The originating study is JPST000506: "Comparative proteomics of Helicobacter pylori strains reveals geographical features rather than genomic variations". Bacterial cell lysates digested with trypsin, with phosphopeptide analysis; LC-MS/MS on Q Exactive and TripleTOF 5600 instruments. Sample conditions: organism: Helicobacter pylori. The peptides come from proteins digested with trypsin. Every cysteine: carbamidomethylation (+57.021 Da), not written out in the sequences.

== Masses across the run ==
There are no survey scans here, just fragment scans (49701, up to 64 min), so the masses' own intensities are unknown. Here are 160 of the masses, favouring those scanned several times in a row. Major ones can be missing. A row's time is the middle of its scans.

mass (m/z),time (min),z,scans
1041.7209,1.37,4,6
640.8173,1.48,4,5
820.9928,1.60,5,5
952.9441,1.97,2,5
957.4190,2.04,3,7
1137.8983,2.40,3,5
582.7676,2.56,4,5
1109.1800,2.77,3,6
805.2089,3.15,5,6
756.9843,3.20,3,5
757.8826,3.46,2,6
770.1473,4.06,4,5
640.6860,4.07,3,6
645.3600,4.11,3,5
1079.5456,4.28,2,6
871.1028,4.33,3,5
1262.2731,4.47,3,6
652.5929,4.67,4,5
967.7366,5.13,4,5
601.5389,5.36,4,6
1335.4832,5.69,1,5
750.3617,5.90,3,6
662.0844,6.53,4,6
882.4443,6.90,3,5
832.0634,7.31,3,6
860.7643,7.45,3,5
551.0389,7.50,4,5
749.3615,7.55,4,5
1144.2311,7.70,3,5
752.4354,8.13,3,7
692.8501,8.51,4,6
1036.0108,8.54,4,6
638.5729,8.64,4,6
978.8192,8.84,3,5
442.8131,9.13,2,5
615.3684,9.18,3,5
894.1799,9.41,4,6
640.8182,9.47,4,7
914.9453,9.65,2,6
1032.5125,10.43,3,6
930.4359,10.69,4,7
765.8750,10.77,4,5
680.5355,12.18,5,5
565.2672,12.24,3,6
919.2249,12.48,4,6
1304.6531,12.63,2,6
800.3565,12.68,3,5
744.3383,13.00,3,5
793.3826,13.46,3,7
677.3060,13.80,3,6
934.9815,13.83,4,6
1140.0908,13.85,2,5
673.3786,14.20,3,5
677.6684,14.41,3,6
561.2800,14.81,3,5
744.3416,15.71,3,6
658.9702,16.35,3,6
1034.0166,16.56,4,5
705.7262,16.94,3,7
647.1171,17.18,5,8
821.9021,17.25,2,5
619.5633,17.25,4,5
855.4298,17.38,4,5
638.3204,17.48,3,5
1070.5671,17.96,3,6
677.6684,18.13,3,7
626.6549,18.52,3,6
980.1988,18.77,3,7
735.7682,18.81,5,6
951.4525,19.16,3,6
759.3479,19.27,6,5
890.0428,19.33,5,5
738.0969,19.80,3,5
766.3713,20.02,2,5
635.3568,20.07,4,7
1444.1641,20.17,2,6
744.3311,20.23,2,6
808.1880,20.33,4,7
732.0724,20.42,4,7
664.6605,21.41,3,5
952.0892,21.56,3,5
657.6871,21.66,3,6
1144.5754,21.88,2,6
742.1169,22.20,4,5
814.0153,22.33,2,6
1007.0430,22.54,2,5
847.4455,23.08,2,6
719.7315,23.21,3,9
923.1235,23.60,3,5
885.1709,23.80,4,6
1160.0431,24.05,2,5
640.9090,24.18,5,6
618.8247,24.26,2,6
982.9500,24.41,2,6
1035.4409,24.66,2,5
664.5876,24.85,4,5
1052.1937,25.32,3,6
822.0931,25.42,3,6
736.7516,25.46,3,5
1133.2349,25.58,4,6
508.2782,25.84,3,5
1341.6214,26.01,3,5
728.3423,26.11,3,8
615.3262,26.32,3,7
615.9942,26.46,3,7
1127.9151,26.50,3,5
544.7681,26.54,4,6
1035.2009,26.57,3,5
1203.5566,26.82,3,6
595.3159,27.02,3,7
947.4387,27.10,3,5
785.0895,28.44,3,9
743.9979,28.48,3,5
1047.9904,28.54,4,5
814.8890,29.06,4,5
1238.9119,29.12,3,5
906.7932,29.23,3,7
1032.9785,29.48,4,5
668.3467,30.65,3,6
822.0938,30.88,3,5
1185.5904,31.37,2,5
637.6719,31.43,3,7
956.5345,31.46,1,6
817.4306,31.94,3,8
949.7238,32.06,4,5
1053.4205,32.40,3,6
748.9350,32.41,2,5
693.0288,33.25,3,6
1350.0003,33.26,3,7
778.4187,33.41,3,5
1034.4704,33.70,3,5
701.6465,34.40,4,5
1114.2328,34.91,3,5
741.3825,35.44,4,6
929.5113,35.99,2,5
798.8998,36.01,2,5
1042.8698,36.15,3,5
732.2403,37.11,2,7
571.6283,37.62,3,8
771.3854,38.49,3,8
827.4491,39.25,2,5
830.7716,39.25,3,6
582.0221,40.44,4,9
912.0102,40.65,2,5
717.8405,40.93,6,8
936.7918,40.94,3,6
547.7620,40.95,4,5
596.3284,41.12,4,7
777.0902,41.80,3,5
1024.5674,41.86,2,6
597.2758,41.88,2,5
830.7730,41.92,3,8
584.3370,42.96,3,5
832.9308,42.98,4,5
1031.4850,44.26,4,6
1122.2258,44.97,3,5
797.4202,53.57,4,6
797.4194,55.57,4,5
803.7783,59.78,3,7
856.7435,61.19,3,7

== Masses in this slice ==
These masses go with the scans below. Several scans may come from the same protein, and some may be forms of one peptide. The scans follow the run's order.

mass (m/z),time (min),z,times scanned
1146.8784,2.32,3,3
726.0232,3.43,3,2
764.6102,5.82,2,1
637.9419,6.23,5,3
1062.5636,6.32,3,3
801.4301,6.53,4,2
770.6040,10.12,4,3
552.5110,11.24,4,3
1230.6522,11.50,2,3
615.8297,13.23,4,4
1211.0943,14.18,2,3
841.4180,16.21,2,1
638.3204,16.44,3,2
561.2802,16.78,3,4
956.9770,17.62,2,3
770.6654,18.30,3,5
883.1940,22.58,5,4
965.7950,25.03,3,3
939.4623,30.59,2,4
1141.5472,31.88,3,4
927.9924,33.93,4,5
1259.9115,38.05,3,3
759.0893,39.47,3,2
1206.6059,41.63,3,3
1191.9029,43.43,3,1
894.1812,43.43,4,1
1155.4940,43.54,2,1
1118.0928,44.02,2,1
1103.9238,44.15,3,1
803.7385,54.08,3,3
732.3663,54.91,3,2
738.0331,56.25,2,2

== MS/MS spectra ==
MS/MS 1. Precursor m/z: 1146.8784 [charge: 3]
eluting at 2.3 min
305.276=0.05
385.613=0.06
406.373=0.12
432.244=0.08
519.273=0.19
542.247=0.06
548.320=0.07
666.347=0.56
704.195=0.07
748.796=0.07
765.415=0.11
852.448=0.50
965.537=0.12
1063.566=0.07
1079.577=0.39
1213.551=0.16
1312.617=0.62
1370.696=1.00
Fragment matches: y_4 at 432.244; y_5 +S at 519.273; y_6 +F at 666.347; y_7 +V at 765.415; y_8 +S at 852.448; y_9 +L at 965.537; y_10 +N at 1079.577; y_12 +YQ at 1370.696; b_5 at 548.320; b_11 at 1213.551; b_12 +V at 1312.617; PISED internal at 542.247
Suggested sequence: VTHPISEDYGNVFEYGM[Oxidation]IYQNLSVFSGLDK
Probability: 90%
Protein: TonB-dependent receptor (F7218_02900, A0A7K1P045)

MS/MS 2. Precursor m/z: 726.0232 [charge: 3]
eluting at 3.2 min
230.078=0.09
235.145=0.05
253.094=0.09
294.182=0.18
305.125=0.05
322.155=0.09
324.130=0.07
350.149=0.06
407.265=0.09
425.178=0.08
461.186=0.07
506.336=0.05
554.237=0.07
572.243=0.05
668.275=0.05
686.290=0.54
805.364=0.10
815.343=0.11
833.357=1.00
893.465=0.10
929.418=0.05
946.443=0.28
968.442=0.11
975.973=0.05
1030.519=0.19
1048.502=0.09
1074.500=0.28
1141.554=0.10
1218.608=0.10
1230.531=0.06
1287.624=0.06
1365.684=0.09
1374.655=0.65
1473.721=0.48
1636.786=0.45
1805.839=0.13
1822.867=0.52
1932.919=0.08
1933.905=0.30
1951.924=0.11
Fragment matches: y_9 at 1048.502; y_11 +GL at 1218.608; y_12 +F at 1365.684
Suggested sequence: NNLYGM[Oxidation]VFGLNSFDITSHK with an M+3 precursor
Probability: 55%
Could also be: something else (45%)
Protein: Hemolysin (HGK51_02945, A0ABD7CCD2), if the peptide is right

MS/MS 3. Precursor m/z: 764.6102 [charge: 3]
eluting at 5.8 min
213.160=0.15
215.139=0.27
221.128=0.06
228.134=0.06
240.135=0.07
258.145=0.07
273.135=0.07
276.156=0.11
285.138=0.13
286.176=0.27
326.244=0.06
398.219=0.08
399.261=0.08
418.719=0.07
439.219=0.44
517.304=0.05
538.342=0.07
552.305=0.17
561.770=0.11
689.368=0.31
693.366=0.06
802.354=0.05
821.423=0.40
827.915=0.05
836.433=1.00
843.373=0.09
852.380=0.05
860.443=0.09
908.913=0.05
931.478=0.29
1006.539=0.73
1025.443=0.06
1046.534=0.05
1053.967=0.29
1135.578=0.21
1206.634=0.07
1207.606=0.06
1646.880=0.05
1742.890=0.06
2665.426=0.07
Fragment matches: -
Suggested sequence: none found

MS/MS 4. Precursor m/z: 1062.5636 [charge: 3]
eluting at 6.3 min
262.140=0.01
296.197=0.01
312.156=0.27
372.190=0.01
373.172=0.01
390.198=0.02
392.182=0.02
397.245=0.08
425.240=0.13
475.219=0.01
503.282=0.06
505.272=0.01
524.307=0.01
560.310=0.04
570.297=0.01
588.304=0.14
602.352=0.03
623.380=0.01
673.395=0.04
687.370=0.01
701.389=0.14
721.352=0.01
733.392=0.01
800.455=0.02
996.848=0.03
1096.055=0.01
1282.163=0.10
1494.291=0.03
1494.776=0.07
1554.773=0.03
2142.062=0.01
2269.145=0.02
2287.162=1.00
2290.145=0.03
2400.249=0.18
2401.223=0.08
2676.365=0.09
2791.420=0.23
Fragment matches: y_2 +DK at 262.140; y_3 +Q at 390.198; y_4 +L at 503.282; y_5 +V at 602.352; y_6 +M at 733.392; y_20 at 2287.162; y_21 +L at 2400.249; y_22 2+ +Y at 1282.163; y_23 +I at 2676.365; y_24 +D at 2791.420; y_26 2+ +PV at 1494.291; b_3 +VVP at 296.197; b_6 +VDI at 623.380; y_3-H2O at 372.190; y_3-NH3 at 373.172; PVD internal at 312.156; DIY internal at 392.182; PVDI internal at 425.240; PVDIY internal at 588.304; PVDIYL internal at 701.389
Suggested sequence: VVPVDIYLPGCAPRPETLQYALMVLQDK
Probability: 90%
Protein: NADH-quinone oxidoreductase subunit B (nuoB, O25851)

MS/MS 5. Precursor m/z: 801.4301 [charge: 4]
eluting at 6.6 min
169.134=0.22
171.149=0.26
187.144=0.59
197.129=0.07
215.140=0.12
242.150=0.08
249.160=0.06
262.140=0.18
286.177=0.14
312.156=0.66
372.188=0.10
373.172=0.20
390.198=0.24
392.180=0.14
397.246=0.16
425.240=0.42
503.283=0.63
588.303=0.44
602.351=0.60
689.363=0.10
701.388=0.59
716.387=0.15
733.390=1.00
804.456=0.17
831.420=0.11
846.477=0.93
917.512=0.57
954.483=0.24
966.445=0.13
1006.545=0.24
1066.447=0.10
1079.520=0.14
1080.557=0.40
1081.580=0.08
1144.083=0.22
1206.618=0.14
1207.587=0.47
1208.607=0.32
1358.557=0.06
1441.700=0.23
Fragment matches: y_2 +DK at 262.140; y_3 +Q at 390.198; y_4 +L at 503.283; y_5 +V at 602.351; y_6 +M at 733.390; y_7 +L at 846.477; y_8 +A at 917.512; y_21 2+ at 1208.607; y_3-H2O at 372.188; y_3-NH3 at 373.172; a_2 at 171.149; VP-CO internal at 169.134; TL-CO internal at 187.144; VP internal at 197.129; TL internal at 215.140; LQ internal at 242.150; PVD internal at 312.156; DIY internal at 392.180; PVDI internal at 425.240; PVDIY internal at 588.303; PVDIYL internal at 701.388
Suggested sequence: VVPVDIYLP[Oxidation]GCAPRPETLQYALMVLQDK with an M+1 precursor
Probability: 55%
Could also be: VVP[Oxidation]VDIYLPGCAPRPETLQYALMVLQDK with an M+1 precursor (30%); something else (15%)
The fragments leave the site open.
Protein: NADH-quinone oxidoreductase subunit B (nuoB, O25851), if the peptide is right

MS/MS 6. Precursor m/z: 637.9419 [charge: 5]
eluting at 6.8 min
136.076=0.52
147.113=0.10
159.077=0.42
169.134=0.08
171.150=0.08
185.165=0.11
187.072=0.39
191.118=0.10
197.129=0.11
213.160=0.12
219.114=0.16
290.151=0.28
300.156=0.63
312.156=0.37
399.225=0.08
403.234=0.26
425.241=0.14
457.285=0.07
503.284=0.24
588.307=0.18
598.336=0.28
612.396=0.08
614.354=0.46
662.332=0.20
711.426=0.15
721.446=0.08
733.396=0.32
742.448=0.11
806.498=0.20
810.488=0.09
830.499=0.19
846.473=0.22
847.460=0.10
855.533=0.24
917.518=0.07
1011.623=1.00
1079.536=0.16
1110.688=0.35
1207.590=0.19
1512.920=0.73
Fragment matches: y_1 +K at 147.113; y_4 +LQD at 503.284; y_6 +MV at 733.396; y_7 +L at 846.473; y_8 +A at 917.518; a_2 at 171.150; Imm-Y at 136.076
Suggested sequence: VVPVDIYLPGCAPRPETLQYALMVLQDK
Probability: 60%
Could also be: something else (40%)
Protein: NADH-quinone oxidoreductase subunit B (nuoB, O25851), if the peptide is right
Probably co-isolated: DALVAFALVGVLKPVVGDK, 3+, precursor 637.72. Ions: b_2 at 187.072; b_3 at 300.156; b_4 at 399.225; y_6 at 614.354; y_7 at 742.448; y_8 at 855.533; y_10 at 1011.623; y_11 at 1110.688; y_15 at 1512.920

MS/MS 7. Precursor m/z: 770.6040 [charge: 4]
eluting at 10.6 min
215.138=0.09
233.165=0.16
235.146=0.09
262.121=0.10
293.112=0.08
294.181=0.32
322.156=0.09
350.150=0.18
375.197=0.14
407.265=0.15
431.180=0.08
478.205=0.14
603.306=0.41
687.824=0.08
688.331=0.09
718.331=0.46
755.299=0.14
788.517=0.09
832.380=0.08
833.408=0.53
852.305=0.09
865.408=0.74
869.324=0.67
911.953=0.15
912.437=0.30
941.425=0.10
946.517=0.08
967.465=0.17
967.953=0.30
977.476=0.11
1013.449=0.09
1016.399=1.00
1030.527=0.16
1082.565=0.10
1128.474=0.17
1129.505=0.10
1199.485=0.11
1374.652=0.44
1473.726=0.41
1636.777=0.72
Fragment matches: -
Suggested sequence: no confident match

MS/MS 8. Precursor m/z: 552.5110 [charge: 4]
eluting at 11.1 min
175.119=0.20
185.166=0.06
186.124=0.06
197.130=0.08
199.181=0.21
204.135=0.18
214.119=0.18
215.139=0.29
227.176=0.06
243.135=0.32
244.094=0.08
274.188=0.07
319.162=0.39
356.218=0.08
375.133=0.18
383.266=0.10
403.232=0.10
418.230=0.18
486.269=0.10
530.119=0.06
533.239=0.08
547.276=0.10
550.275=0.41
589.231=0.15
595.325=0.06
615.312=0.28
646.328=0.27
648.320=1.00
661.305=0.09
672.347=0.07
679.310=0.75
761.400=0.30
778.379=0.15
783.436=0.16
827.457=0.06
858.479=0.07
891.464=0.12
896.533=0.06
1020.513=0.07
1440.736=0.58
Fragment matches: y_1 +R at 175.119; y_2 +V at 274.188; y_3 +E at 403.232; y_5 +EM[Oxidation] at 679.310; y_6 +V at 778.379; y_7 +L at 891.464; y_8 +E at 1020.513; b_2 +QD at 244.094; b_3 +M at 375.133; b_5 +VD at 589.231; y_4-CH4SO at 486.269; y_4-NH3 at 533.239; y_5-CH4SO at 615.312; y_5-H2O at 661.305; ELL internal at 356.218
Suggested sequence: QDMVDDQELLELVEM[Oxidation]EVR
Probability: 99%
Protein: Elongation factor Tu (tuf, P56003)

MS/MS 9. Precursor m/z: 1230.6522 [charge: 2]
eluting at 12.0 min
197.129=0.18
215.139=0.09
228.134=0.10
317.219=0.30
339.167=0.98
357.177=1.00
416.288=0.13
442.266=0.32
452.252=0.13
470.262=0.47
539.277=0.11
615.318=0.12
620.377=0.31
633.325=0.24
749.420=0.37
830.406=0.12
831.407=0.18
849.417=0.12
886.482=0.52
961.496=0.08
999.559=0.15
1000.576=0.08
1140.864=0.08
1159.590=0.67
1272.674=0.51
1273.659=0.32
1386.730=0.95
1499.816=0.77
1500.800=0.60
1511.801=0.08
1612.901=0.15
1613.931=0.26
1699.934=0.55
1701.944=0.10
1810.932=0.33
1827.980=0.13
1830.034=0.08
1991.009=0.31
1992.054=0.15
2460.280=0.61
Fragment matches: y_3 +GIK at 317.219; y_4 +V at 416.288; y_6 +GF at 620.377; y_7 +E at 749.420; y_8 +H at 886.482; y_9 +L at 999.559; y_10 +C at 1159.590; y_11 +L at 1272.674; y_12 +N at 1386.730; y_13 +L at 1499.816; y_14 +L at 1612.901; y_15 +S at 1699.934; y_16 +Q at 1827.980; y_17 +Y at 1991.009; b_3 +EIN at 357.177; b_4 +L at 470.262; b_5 +Y at 633.325; b_8 +QSL at 961.496; y_16-NH3 at 1810.932; b_3-H2O at 339.167; b_4-H2O at 452.252; b_5-H2O at 615.318; b_7-H2O at 830.406; a_2 at 215.139; a_4 at 442.266; IN internal at 228.134
Suggested sequence: EINLYQSLLNLCLHEGFVGIK
Probability: 99%
Protein: a variant or close relative of Hemolysin (HGK51_02945, A0ABD7CCD2)

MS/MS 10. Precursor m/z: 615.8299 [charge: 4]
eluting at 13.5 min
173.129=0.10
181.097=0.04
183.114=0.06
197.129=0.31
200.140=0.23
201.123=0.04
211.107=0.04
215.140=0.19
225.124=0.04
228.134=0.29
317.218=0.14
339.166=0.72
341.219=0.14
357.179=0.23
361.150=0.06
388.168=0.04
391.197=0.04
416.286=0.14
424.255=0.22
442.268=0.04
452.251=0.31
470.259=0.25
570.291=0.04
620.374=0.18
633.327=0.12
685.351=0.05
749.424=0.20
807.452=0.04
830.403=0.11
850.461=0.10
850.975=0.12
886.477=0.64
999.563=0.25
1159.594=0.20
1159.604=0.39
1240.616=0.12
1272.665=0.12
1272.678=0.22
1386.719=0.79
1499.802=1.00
Same neutral mass as scan 9, in a different charge state. Recurring here: that scan's y_6, y_7, y_8, y_9, y_10, y_11, y_12 and y_13.
Fragment matches: y_3 +GIK at 317.218; y_4 +V at 416.286; y_6 +GF at 620.374; y_7 +E at 749.424; y_8 +H at 886.477; y_9 +L at 999.563; y_10 +C at 1159.594; y_11 +L at 1272.678; y_12 +N at 1386.719; y_13 +L at 1499.802; y_15 2+ +SL at 850.461; b_3 +EIN at 357.179; b_4 +L at 470.259; b_5 +Y at 633.327; y_12-NH3 2+ at 685.351; b_2-H2O at 225.124; b_3-H2O at 339.166; b_4-H2O at 452.251; b_7-H2O at 830.403; a_2 at 215.140; a_4 at 442.268; SL-CO internal at 173.129; SL-H2O internal at 183.114; IN-CO internal at 200.140; SL internal at 201.123; IN internal at 228.134; INL internal at 341.219; NLY internal at 391.197
Suggested sequence: EINLYQSLLNLCLHEGFVGIK
Probability: 99%
Protein: a variant or close relative of Hemolysin (HGK51_02945, A0ABD7CCD2)

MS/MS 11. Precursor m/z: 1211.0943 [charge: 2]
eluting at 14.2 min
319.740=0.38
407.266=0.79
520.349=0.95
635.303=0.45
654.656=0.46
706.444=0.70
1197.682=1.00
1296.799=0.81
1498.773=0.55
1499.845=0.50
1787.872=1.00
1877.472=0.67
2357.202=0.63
Fragment matches: y_3 +FLK at 407.266; y_4 +L at 520.349; y_9 at 1197.682; y_12 +SDV at 1498.773; b_6 at 635.303
Suggested sequence: GVIDSYCQSDVLNTYWLFLK
Probability: 90%
Protein: a variant or close relative of 3'-5' exonuclease (AA973_03205, A0A1A9HBB8)

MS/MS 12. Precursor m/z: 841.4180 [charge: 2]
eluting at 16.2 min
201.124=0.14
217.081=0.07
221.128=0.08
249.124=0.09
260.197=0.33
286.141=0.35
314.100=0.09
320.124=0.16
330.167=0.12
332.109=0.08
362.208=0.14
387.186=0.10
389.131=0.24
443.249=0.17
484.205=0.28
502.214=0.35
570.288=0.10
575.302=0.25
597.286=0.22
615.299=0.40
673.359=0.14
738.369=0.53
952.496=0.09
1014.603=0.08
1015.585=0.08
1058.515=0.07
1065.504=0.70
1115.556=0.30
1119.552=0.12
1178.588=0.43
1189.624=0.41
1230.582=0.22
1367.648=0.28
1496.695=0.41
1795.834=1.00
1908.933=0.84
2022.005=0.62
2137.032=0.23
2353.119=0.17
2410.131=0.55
Fragment matches: y_4 at 570.288; y_8 at 1065.504; y_9 +L at 1178.588; b_3 +GFD at 320.124
Suggested sequence: GFDALLGYQFFFEK
Probability: 90%
Protein: Outer membrane protein (HGK51_07455, A0ABD7CEN0)

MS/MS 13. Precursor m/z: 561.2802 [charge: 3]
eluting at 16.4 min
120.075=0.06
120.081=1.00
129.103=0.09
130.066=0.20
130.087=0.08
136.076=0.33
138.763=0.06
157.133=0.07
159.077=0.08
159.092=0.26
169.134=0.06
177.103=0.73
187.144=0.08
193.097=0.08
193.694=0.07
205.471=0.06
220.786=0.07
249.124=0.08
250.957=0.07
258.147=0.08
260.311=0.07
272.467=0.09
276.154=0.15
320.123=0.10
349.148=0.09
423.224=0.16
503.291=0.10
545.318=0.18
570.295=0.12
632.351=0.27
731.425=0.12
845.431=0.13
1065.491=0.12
The same neutral mass as scan 12, in a different charge state and at about the same time. Recurring here: that scan's b_3, y_4 and y_8.
Fragment matches: y_2 +EK at 276.154; y_3 +F at 423.224; y_4 +F at 570.295; y_6 +QF at 845.431; y_8 +GY at 1065.491; b_3 +GFD at 320.123; y_1-H2O at 129.103; y_1-NH3 at 130.087; y_2-H2O at 258.147; y_2-NH3 2+ at 130.066; a_2 at 177.103; GYQ internal at 349.148; Imm-F at 120.081; Imm-Y at 136.076
Suggested sequence: GFDALLGYQFFFEK
Probability: 90%
Protein: Outer membrane protein (HGK51_07455, A0ABD7CEN0)

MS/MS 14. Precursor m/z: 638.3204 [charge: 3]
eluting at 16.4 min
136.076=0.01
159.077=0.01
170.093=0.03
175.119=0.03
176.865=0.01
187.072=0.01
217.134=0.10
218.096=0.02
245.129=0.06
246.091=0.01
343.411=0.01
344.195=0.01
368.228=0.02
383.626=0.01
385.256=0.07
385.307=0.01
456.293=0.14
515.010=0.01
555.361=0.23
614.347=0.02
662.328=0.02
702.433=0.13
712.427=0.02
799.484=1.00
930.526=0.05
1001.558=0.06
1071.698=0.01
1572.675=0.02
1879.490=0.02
Fragment matches: y_1 +R at 175.119; y_3 +PL at 385.256; y_4 +A at 456.293; y_5 +V at 555.361; y_6 +F at 702.433; y_7 +P at 799.484; y_8 +M at 930.526; y_9 +A at 1001.558; b_2 +NM at 246.091; y_3-NH3 at 368.228; a_2 at 218.096; GE-CO internal at 159.077; GE internal at 187.072; PF-CO internal at 217.134; PF internal at 245.129; PFV internal at 344.195
Suggested sequence: NMGEFFSVAMPFVAPLR
Probability: 99%
Protein: Polyamine aminopropyltransferase (speE, A0AAE7P6F9)

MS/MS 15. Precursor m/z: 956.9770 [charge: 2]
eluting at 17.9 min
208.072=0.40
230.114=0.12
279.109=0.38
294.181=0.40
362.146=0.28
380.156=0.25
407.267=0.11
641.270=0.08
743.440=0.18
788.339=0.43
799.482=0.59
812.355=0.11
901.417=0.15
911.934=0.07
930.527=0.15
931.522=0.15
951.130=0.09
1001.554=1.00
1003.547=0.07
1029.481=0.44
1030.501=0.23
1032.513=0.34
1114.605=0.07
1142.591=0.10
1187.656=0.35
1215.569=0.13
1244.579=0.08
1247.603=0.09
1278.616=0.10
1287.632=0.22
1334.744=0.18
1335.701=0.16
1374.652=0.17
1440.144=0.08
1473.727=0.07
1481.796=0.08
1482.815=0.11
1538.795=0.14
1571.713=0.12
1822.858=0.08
Same neutral mass as scan 14, in a different charge state. Recurring here: that scan's y_7, y_8 and y_9.
Fragment matches: y_7 at 799.482; y_8 +M at 930.527; y_9 +A at 1001.554; y_11 +SV at 1187.656; y_12 +F at 1334.744; y_13 +F at 1481.796
Suggested sequence: NMGEFFSVAMPFVAPLR
Probability: 90%
Protein: Polyamine aminopropyltransferase (speE, A0AAE7P6F9)

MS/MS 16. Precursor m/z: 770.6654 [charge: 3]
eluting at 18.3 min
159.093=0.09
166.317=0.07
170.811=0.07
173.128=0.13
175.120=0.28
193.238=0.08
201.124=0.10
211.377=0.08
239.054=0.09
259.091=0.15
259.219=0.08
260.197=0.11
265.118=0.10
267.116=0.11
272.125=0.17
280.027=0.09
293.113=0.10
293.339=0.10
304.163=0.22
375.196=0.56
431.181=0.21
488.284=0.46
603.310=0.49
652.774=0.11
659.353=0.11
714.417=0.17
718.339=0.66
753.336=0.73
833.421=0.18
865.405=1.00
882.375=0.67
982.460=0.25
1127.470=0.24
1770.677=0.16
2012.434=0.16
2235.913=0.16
Fragment matches: y_1 +R at 175.120; y_2 +E at 304.163; y_3 +A at 375.196; y_4 +L at 488.284; y_5 +D at 603.310; y_6 +D at 718.339; y_7 +F at 865.405; y_9 +DM[Oxidation] at 1127.470; b_4 at 431.181; EE internal at 259.091; YE-CO internal at 265.118; YE internal at 293.113
Suggested sequence: ATEEIYEEFADM[Oxidation]FDDLAER
Probability: 99%
Protein: DNA protection during starvation protein (dps, P43313)

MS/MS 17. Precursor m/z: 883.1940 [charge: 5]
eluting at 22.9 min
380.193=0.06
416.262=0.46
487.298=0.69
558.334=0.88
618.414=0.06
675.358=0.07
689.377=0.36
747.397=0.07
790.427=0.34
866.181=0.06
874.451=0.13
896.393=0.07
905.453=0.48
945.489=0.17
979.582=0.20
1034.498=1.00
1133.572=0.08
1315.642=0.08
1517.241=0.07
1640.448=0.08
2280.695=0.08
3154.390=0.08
Fragment matches: -
Suggested sequence: not identified

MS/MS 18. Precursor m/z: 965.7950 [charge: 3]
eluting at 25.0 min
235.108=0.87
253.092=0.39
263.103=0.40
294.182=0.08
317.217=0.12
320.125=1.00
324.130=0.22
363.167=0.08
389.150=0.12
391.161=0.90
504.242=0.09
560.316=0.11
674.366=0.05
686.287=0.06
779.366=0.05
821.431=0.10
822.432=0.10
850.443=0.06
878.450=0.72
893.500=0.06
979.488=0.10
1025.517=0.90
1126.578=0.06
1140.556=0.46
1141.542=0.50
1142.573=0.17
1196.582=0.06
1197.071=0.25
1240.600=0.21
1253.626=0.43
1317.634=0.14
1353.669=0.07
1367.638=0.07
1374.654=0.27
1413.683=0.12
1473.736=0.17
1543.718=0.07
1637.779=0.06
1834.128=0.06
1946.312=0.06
Fragment matches: y_3 +GLK at 317.217; y_5 +GW at 560.316; y_6 +N at 674.366; y_7 +F at 821.431; y_8 +G at 878.450; y_9 +F at 1025.517; y_10 +D at 1140.556; y_11 +L at 1253.626; y_12 +C at 1413.683; y_21 2+ at 1196.582; b_2 +DF at 263.103; b_3 +G at 320.125; b_4 +A at 391.161; b_5 +I at 504.242; b_11 at 1141.542; b_12 +V at 1240.600; b_13 +L at 1353.669; b_22 2+ at 1197.071; y_14-H2O at 1637.779; a_2 at 235.108; a_4 at 363.167; CLD internal at 389.150; y_7 isotope at 822.432
Suggested sequence: DFGAISIENHGVLECLDFGFNGWGLK
Probability: 99%
Protein: Agmatine deiminase (HGK51_00240, A0ABD7CA78)

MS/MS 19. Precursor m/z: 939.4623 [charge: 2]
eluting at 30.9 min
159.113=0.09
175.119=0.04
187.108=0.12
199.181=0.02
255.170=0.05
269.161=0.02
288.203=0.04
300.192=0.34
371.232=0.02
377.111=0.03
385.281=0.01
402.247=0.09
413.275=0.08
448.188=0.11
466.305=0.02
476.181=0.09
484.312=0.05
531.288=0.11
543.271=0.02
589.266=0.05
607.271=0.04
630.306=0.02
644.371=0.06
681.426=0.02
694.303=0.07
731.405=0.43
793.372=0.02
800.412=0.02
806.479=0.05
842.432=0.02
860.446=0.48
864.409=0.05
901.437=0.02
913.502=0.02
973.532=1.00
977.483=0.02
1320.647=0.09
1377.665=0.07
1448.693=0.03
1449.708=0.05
Fragment matches: y_1 +R at 175.119; y_5 at 607.271; y_6 +S at 694.303; y_7 +V at 793.372; y_8 +A at 864.409; b_8 at 901.437; y_5-CH4SO at 543.271; y_6-CH4SO at 630.306; y_8-CH4SO at 800.412
Suggested sequence: DDLAEIMLLAVSPGM[Oxidation]MR
Probability: 45%
Could also be: DDLAEIMLLAVSPGMM[Oxidation]R (45%)
The fragments leave the site open.
Protein: Urease accessory protein UreD (F7218_02020, A0A7K1NZ25)

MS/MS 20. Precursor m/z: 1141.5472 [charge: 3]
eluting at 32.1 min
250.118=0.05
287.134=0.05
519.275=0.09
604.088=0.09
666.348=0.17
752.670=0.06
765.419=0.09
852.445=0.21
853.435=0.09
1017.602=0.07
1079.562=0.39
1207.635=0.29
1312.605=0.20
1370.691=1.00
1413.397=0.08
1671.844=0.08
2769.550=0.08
Relative to scan 1, the neutral mass is about 15.99 Da lighter. Shared peaks include that scan's b_12, y_5, y_6, y_7, y_8, y_10 and y_12.
Fragment matches: y_5 at 519.275; y_6 +F at 666.348; y_7 +V at 765.419; y_8 +S at 852.445; y_10 +NL at 1079.562; y_11 +Q at 1207.635; y_12 +Y at 1370.691; y_15 +GMI at 1671.844; b_12 at 1312.605
Suggested sequence: VTHPISEDYGNVFEYGMIYQNLSVFSGLDK
Probability: 90%
Protein: TonB-dependent receptor (F7218_02900, A0A7K1P045)

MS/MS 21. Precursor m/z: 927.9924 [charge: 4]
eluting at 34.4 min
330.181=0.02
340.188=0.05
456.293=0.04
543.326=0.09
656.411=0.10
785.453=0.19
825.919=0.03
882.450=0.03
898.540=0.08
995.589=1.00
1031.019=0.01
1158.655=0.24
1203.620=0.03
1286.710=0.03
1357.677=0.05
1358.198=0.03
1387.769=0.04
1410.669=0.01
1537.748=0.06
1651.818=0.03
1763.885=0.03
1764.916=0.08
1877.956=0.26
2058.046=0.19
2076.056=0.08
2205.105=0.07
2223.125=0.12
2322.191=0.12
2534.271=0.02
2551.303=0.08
Fragment matches: y_4 at 456.293; y_5 +S at 543.326; y_6 +I at 656.411; y_7 +E at 785.453; y_8 +I at 898.540; y_9 +P at 995.589; y_10 +Y at 1158.655; y_11 +Q at 1286.710; y_12 +T at 1387.769; b_13 at 1537.748; b_14 2+ +L at 825.919; b_16 +IN at 1877.956; b_18 +PT at 2076.056; b_19 +F at 2223.125; b_20 +V at 2322.191; b_22 +TQ at 2551.303; b_23 2+ +Y at 1357.677; b_18-H2O at 2058.046; b_19-H2O at 2205.105; b_21-NH3 2+ at 1203.620; b_22-NH3 at 2534.271; PIE internal at 340.188
Suggested sequence: LLAEAFDHFVEHQLINPTFVTQYPIEISPLAR
Probability: 90%
Protein: Lysine--tRNA ligase (lysS, P56126)

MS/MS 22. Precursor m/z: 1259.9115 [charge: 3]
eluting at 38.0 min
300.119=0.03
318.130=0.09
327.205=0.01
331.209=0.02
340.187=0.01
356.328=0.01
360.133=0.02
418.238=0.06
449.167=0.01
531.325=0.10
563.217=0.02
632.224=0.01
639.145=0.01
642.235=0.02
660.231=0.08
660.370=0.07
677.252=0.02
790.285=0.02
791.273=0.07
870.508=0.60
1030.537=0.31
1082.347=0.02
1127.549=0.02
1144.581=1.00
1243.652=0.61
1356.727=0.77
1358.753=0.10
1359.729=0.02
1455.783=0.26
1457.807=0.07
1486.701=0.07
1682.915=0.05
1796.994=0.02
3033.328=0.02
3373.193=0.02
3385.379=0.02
Fragment matches: y_3 +GVR at 331.209; y_4 +S at 418.238; y_5 +L at 531.325; y_6 +E at 660.370; y_8 +PI at 870.508; y_9 +C at 1030.537; y_10 +N at 1144.581; y_11 +V at 1243.652; y_12 +L at 1356.727; y_13 +V at 1455.783; y_15 +NL at 1682.915; b_3 +TTD at 318.130; b_4 +M at 449.167; b_5 +N at 563.217; b_6 +N at 677.252; y_10-NH3 at 1127.549; b_3-H2O at 300.119; b_6-NH3 at 660.231; b_7-H2O at 790.285; b_7-NH3 at 791.273; b_9-NH3 at 1082.347; NLV internal at 327.205; PIE internal at 340.187; MNN internal at 360.133
Suggested sequence: TTDMNNMCMFDGYTHYLNLVLVNCPIELSGVR
Probability: 90%
Protein: Urease accessory protein UreD (F7218_02020, A0A7K1NZ25)

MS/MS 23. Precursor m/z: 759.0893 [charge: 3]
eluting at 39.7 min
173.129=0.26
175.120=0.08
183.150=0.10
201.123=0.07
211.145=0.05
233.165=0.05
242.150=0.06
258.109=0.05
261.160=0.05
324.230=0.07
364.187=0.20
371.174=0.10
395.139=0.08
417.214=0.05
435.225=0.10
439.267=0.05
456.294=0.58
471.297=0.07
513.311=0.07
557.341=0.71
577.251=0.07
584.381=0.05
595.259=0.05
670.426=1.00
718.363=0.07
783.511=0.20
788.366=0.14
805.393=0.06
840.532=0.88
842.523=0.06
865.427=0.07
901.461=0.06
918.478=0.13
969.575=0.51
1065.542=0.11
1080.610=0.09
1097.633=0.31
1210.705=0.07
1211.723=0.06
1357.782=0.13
Fragment matches: y_1 +R at 175.120; y_4 +PIA at 456.294; y_5 +T at 557.341; y_6 +L at 670.426; y_7 +I at 783.511; y_8 +G at 840.532; y_9 +E at 969.575; y_10 +Q at 1097.633; y_12 +FL at 1357.782; b_2 +SI at 201.123; b_3 +Y at 364.187; b_4 +A at 435.225; b_5 +C at 595.259; b_7 +PI at 805.393; b_8 +L at 918.478; b_9 +F at 1065.542; y_4-NH3 at 439.267; y_10-NH3 at 1080.610; b_4-H2O at 417.214; a_2 at 173.129; PI-CO internal at 183.150; PI internal at 211.145; LF-CO internal at 233.165; LQ internal at 242.150; QE internal at 258.109; LF internal at 261.160; PIL internal at 324.230; CPI internal at 371.174; YAC internal at 395.139; PILF internal at 471.297; PILFL internal at 584.381
Suggested sequence: SIYACPILFLQEGILTPIAR
Probability: 99%
Protein: CTP synthase (pyrG, Q9ZM99)

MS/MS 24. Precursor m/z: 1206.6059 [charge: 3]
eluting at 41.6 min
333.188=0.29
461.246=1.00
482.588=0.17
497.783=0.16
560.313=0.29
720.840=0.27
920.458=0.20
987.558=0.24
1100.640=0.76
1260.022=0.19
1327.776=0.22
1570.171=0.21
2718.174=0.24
Fragment matches: y_3 +GTR at 333.188; y_5 +GA at 461.246; y_6 +V at 560.313; y_10 at 987.558; y_11 +L at 1100.640; y_13 +NI at 1327.776
Suggested sequence: NM[Oxidation]PQNSHAIGNIIGGFM[Oxidation]QANYNILSNLIVGAGTR
Probability: 60%
Could also be: something else (40%)
Protein: a variant or close relative of TonB-dependent receptor (F7218_02900, A0A7K1P045), if the peptide is right

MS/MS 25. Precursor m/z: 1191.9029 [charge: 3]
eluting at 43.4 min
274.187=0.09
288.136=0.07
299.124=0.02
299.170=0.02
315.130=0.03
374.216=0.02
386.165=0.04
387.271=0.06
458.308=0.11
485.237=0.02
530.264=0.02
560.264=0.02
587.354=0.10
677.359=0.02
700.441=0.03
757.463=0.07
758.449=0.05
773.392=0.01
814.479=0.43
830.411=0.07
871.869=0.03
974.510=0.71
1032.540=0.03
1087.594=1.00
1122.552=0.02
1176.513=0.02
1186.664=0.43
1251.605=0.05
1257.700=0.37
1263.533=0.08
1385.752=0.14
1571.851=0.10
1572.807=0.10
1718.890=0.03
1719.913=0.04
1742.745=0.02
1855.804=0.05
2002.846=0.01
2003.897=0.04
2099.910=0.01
Fragment matches: y_2 +VR at 274.187; y_3 +I at 387.271; y_4 +A at 458.308; y_5 +E at 587.354; y_6 +L at 700.441; y_7 +G at 757.463; y_8 +G at 814.479; y_9 +C at 974.510; y_10 +L at 1087.594; y_11 +V at 1186.664; y_12 +A at 1257.700; y_13 +Q at 1385.752; y_16 +FGE at 1718.890; b_3 +MGV at 288.136; b_5 +LE at 530.264; b_10 at 1122.552; b_11 +E at 1251.605; b_15 at 1742.745; b_15 2+ at 871.869; b_16 +L at 1855.804; QAV internal at 299.170; GEQ internal at 315.130; GEQA internal at 386.165
Suggested sequence: MGVLETSFKEECESDLFGEQAVLCGGLEAIVR
Probability: 99%
Protein: Ketol-acid reductoisomerase (NADP(+)) (ilvC, A0AAE7PIF1)

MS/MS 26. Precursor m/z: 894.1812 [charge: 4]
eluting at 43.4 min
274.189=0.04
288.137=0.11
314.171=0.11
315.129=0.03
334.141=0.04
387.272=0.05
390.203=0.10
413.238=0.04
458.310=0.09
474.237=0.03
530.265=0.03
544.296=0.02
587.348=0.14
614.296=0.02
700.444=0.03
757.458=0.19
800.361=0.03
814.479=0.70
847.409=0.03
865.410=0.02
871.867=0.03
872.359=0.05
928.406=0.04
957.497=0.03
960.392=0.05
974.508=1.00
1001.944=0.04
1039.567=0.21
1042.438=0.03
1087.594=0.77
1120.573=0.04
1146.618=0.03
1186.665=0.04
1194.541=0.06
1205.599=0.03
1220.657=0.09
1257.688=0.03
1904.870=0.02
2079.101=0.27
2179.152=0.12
Same neutral mass as scan 25, at another charge and at about the same time. The peaks in common include scan 25's y_5, y_6, y_7, y_8, y_9, y_10, y_11 and y_12.
Fragment matches: y_2 +VR at 274.189; y_3 +I at 387.272; y_4 +A at 458.310; y_5 +E at 587.348; y_6 +L at 700.444; y_7 +G at 757.458; y_8 +G at 814.479; y_9 +C at 974.508; y_10 +L at 1087.594; y_10 2+ at 544.296; y_11 +V at 1186.665; y_12 +A at 1257.688; b_3 +MGV at 288.137; b_5 +LE at 530.265; b_8 +TSF at 865.410; b_15 2+ at 871.867; b_16 2+ +L at 928.406; b_17 2+ +F at 1001.944; y_9-NH3 at 957.497; b_8-H2O at 847.409; LEA internal at 314.171; GEQ internal at 315.129; FGE internal at 334.141; EAIV internal at 413.238
Suggested sequence: MGVLETSFKEECESDLFGEQAVLCGGLEAIVR
Probability: 99%
Protein: Ketol-acid reductoisomerase (NADP(+)) (ilvC, A0AAE7PIF1)

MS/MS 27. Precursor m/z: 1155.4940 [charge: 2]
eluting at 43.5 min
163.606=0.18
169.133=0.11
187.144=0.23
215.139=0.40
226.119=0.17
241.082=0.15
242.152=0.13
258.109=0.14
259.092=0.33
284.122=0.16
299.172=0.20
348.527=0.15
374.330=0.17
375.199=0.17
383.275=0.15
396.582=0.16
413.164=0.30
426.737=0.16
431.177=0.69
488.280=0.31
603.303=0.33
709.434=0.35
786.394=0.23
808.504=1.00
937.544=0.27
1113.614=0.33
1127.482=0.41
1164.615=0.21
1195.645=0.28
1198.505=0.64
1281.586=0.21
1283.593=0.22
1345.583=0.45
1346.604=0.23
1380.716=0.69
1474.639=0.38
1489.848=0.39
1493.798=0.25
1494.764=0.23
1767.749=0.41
Same neutral mass as scan 16, at another charge, but 25 min later. The peaks in common include that scan's b_4, y_3, y_4, y_5 and y_9.
Fragment matches: y_3 +AER at 375.199; y_4 +L at 488.280; y_5 +D at 603.303; y_9 at 1127.482; y_10 +A at 1198.505; y_11 +F at 1345.583; y_12 +E at 1474.639; b_4 at 431.177; b_3-H2O at 284.122; b_4-H2O at 413.164
Suggested sequence: ATEEIYEEFADM[Oxidation]FDDLAER
Probability: 90%
Protein: DNA protection during starvation protein (dps, P43313)

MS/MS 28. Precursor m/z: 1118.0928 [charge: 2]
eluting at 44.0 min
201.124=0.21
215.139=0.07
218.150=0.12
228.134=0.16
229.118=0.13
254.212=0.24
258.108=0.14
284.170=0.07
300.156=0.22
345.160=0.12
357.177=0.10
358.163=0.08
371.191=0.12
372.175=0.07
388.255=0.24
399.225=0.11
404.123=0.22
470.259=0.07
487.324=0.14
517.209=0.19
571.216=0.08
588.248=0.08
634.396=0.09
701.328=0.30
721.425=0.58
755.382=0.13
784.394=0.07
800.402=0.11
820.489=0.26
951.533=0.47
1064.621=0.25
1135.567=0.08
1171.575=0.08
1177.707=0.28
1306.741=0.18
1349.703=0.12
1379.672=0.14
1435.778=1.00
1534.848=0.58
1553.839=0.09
Fragment matches: y_2 +AK at 218.150; y_4 +GI at 388.255; y_5 +V at 487.324; y_6 +F at 634.396; y_7 +S at 721.425; y_8 +V at 820.489; y_9 +M at 951.533; y_10 +L at 1064.621; y_11 +L at 1177.707; y_12 +E at 1306.741; y_13 +E at 1435.778; y_14 +V at 1534.848; b_3 +ALC at 345.160; b_5 +EN at 588.248; b_6 +L at 701.328; b_7 +V at 800.402; b_10 +EEL at 1171.575; y_2-NH3 at 201.124; b_5-NH3 at 571.216; NL internal at 228.134; VE internal at 229.118; ENL internal at 357.177; VEE internal at 358.163; EEL internal at 372.175; CEN internal at 404.123; LCEN internal at 517.209
Suggested sequence: ALCENLVEELLMVSFVGIAK
Probability: 99%
Protein: a variant or close relative of Isoleucine--tRNA ligase (ileS, P56456)

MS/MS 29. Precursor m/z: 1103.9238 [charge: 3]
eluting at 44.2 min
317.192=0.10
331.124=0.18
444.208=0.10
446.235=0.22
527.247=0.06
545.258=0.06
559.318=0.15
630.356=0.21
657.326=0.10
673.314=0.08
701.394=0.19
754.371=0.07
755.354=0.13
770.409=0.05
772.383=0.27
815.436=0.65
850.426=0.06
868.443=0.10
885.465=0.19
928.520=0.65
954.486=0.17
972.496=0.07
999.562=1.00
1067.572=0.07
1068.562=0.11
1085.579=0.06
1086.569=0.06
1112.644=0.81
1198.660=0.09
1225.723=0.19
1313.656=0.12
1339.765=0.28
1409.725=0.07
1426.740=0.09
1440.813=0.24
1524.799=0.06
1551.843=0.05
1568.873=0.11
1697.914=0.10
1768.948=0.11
Fragment matches: y_3 +AAR at 317.192; y_4 +E at 446.235; y_5 +I at 559.318; y_6 +A at 630.356; y_7 +A at 701.394; y_8 +N at 815.436; y_9 +L at 928.520; y_10 +A at 999.562; y_11 +L at 1112.644; y_12 +L at 1225.723; y_13 +N at 1339.765; y_14 +T at 1440.813; y_15 +Q at 1568.873; y_16 +E at 1697.914; y_17 +A at 1768.948; b_3 +SNE at 331.124; b_4 +I at 444.208; b_5 +T at 545.258; b_6 +Q at 673.314; b_7 +V at 772.383; b_8 +I at 885.465; b_9 +S at 972.496; b_10 +L at 1085.579; b_11 +I at 1198.660; y_15-NH3 at 1551.843; b_5-H2O at 527.247; b_7-H2O at 754.371; b_7-NH3 at 755.354; b_8-NH3 at 868.443; b_9-H2O at 954.486; b_10-H2O at 1067.572; b_10-NH3 at 1068.562
Suggested sequence: SNEITQVISLIDDIAEQTNLLALNAAIEAAR
Probability: 99%
Protein: Hemolysin (HGK51_02945, A0ABD7CCD2)

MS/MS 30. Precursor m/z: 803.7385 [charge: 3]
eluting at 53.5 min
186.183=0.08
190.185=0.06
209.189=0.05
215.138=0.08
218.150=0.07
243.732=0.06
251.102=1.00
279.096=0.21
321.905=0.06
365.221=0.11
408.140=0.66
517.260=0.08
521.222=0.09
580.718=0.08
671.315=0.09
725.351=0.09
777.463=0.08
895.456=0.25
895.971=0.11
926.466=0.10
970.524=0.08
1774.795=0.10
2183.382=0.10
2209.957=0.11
Fragment matches: y_2 +AK at 218.150; y_3 +F at 365.221; y_8 at 926.466; y_13 2+ at 725.351; y_16 2+ +LQV at 895.456; b_2 +DY at 279.096; b_3 +E at 408.140; b_4 +I at 521.222; a_2 at 251.102; TL internal at 215.138
Suggested sequence: DYEIVLQVGDTLHDFDALFAK
Probability: 55%
Could also be: DYEIVLQVGDTLHDFDAIFAK (35%)
I/L variants: identical fragment masses.
Protein: 5'-nucleotidase, lipoprotein e(P4) family (HGK51_06145, A0ABD7CDB6)

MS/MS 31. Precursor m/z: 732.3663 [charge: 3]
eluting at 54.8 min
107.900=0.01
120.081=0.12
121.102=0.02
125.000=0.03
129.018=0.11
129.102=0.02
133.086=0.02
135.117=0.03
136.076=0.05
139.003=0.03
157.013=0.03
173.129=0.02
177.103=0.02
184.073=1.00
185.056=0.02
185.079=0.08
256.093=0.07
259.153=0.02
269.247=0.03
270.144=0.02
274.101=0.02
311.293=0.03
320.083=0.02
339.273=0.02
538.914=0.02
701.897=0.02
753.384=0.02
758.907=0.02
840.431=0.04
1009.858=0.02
Fragment matches: y_7 at 753.384; y_8 +S at 840.431; b_3 +DSA at 274.101; y_1-H2O at 129.102; b_2-H2O at 185.056; b_3-H2O at 256.093; Imm-F at 120.081; Imm-Y at 136.076
Suggested sequence: DSALIGQFGVGFYSAFMVASK
Probability: 60%
Could also be: something else (40%)
Protein: Chaperone protein HtpG (htpG, P56116), if the peptide is right

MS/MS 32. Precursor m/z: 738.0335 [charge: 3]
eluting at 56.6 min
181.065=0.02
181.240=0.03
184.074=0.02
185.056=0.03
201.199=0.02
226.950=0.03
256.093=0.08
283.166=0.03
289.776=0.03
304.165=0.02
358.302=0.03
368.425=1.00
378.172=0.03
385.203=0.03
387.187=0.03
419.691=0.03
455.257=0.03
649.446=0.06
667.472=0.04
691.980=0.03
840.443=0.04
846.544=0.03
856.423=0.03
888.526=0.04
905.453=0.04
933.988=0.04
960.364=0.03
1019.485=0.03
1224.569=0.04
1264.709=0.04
Fragment matches: y_7 2+ at 385.203; y_8 +S at 856.423; y_9 +Y at 1019.485; b_4 at 387.187; b_2-H2O at 185.056; b_3-H2O at 256.093
Suggested sequence: DSALIGQFGVGFYSAFM[Oxidation]VASK with an M+1 precursor
Probability: 60%
Could also be: something else (40%)
Protein: Chaperone protein HtpG (htpG, P56116), if the peptide is right

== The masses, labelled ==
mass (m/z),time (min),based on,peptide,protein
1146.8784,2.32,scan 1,VTHPISEDYGNVFEYGM[Oxidation]IYQNLSVFSGLDK,TonB-dependent receptor (A0A7K1P045)
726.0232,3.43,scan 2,NNLYGM[Oxidation]VFGLNSFDITSHK with an M+3 precursor (uncertain),"Hemolysin (A0ABD7CCD2), if the peptide is right"
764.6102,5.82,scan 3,unassigned,-
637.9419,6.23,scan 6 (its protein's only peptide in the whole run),VVPVDIYLPGCAPRPETLQYALMVLQDK (uncertain),"nuoB, if the peptide is right (rests on one peptide)"
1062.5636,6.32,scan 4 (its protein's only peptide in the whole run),VVPVDIYLPGCAPRPETLQYALMVLQDK,nuoB (rests on one peptide)
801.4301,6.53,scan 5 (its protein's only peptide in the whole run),VVPVDIYLP[Oxidation]GCAPRPETLQYALMVLQDK with an M+1 precursor (uncertain),"nuoB, if the peptide is right (rests on one peptide)"
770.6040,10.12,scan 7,unassigned,-
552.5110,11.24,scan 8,QDMVDDQELLELVEM[Oxidation]EVR,tuf
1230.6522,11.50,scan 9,EINLYQSLLNLCLHEGFVGIK,a variant or close relative of Hemolysin (A0ABD7CCD2)
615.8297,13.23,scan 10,EINLYQSLLNLCLHEGFVGIK,a variant or close relative of Hemolysin (A0ABD7CCD2)
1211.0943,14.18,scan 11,GVIDSYCQSDVLNTYWLFLK,a variant or close relative of 3'-5' exonuclease (A0A1A9HBB8)
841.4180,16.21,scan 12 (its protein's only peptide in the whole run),GFDALLGYQFFFEK,Outer membrane protein (A0ABD7CEN0) (rests on one peptide)
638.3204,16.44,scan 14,NMGEFFSVAMPFVAPLR,speE
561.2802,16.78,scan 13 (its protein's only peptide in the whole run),GFDALLGYQFFFEK,Outer membrane protein (A0ABD7CEN0) (rests on one peptide)
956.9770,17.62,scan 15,NMGEFFSVAMPFVAPLR,speE
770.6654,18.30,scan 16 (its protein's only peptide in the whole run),ATEEIYEEFADM[Oxidation]FDDLAER,dps (rests on one peptide)
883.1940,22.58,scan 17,unassigned,-
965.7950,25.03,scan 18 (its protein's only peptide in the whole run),DFGAISIENHGVLECLDFGFNGWGLK,Agmatine deiminase (A0ABD7CA78) (rests on one peptide)
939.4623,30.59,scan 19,DDLAEIMLLAVSPGM[Oxidation]MR (site uncertain),Urease accessory protein UreD (A0A7K1NZ25)
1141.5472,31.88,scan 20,VTHPISEDYGNVFEYGMIYQNLSVFSGLDK,TonB-dependent receptor (A0A7K1P045)
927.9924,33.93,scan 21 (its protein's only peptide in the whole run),LLAEAFDHFVEHQLINPTFVTQYPIEISPLAR,lysS (rests on one peptide)
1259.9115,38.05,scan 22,TTDMNNMCMFDGYTHYLNLVLVNCPIELSGVR,Urease accessory protein UreD (A0A7K1NZ25)
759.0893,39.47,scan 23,SIYACPILFLQEGILTPIAR,pyrG
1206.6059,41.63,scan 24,NM[Oxidation]PQNSHAIGNIIGGFM[Oxidation]QANYNILSNLIVGAGTR (uncertain),"a variant or close relative of TonB-dependent receptor (A0A7K1P045), if the peptide is right"
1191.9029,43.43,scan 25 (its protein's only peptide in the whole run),MGVLETSFKEECESDLFGEQAVLCGGLEAIVR,ilvC (rests on one peptide)
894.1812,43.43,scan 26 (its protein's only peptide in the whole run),MGVLETSFKEECESDLFGEQAVLCGGLEAIVR,ilvC (rests on one peptide)
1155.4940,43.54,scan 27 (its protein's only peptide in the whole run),ATEEIYEEFADM[Oxidation]FDDLAER,dps (rests on one peptide)
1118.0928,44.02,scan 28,ALCENLVEELLMVSFVGIAK,a variant or close relative of ileS
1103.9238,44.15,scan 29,SNEITQVISLIDDIAEQTNLLALNAAIEAAR,Hemolysin (A0ABD7CCD2)
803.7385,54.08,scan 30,DYEIVLQVGDTLHDFDALFAK (I or L uncertain),"5'-nucleotidase, lipoprotein e(P4) family (A0ABD7CDB6)"
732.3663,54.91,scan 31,DSALIGQFGVGFYSAFMVASK (uncertain),"htpG, if the peptide is right"
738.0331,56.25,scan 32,DSALIGQFGVGFYSAFM[Oxidation]VASK with an M+1 precursor (uncertain),"htpG, if the peptide is right"

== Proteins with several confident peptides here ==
- Scans 9, 10 and 29: 2 peptides of Hemolysin (HGK51_02945, A0ABD7CCD2) or of its close relatives. Scan 2 may belong here too.
- Scans 19 and 22: 2 peptides of Urease accessory protein UreD (F7218_02020, A0A7K1NZ25). These scans cover residues 43-59 and 182-213 of its 265 residues.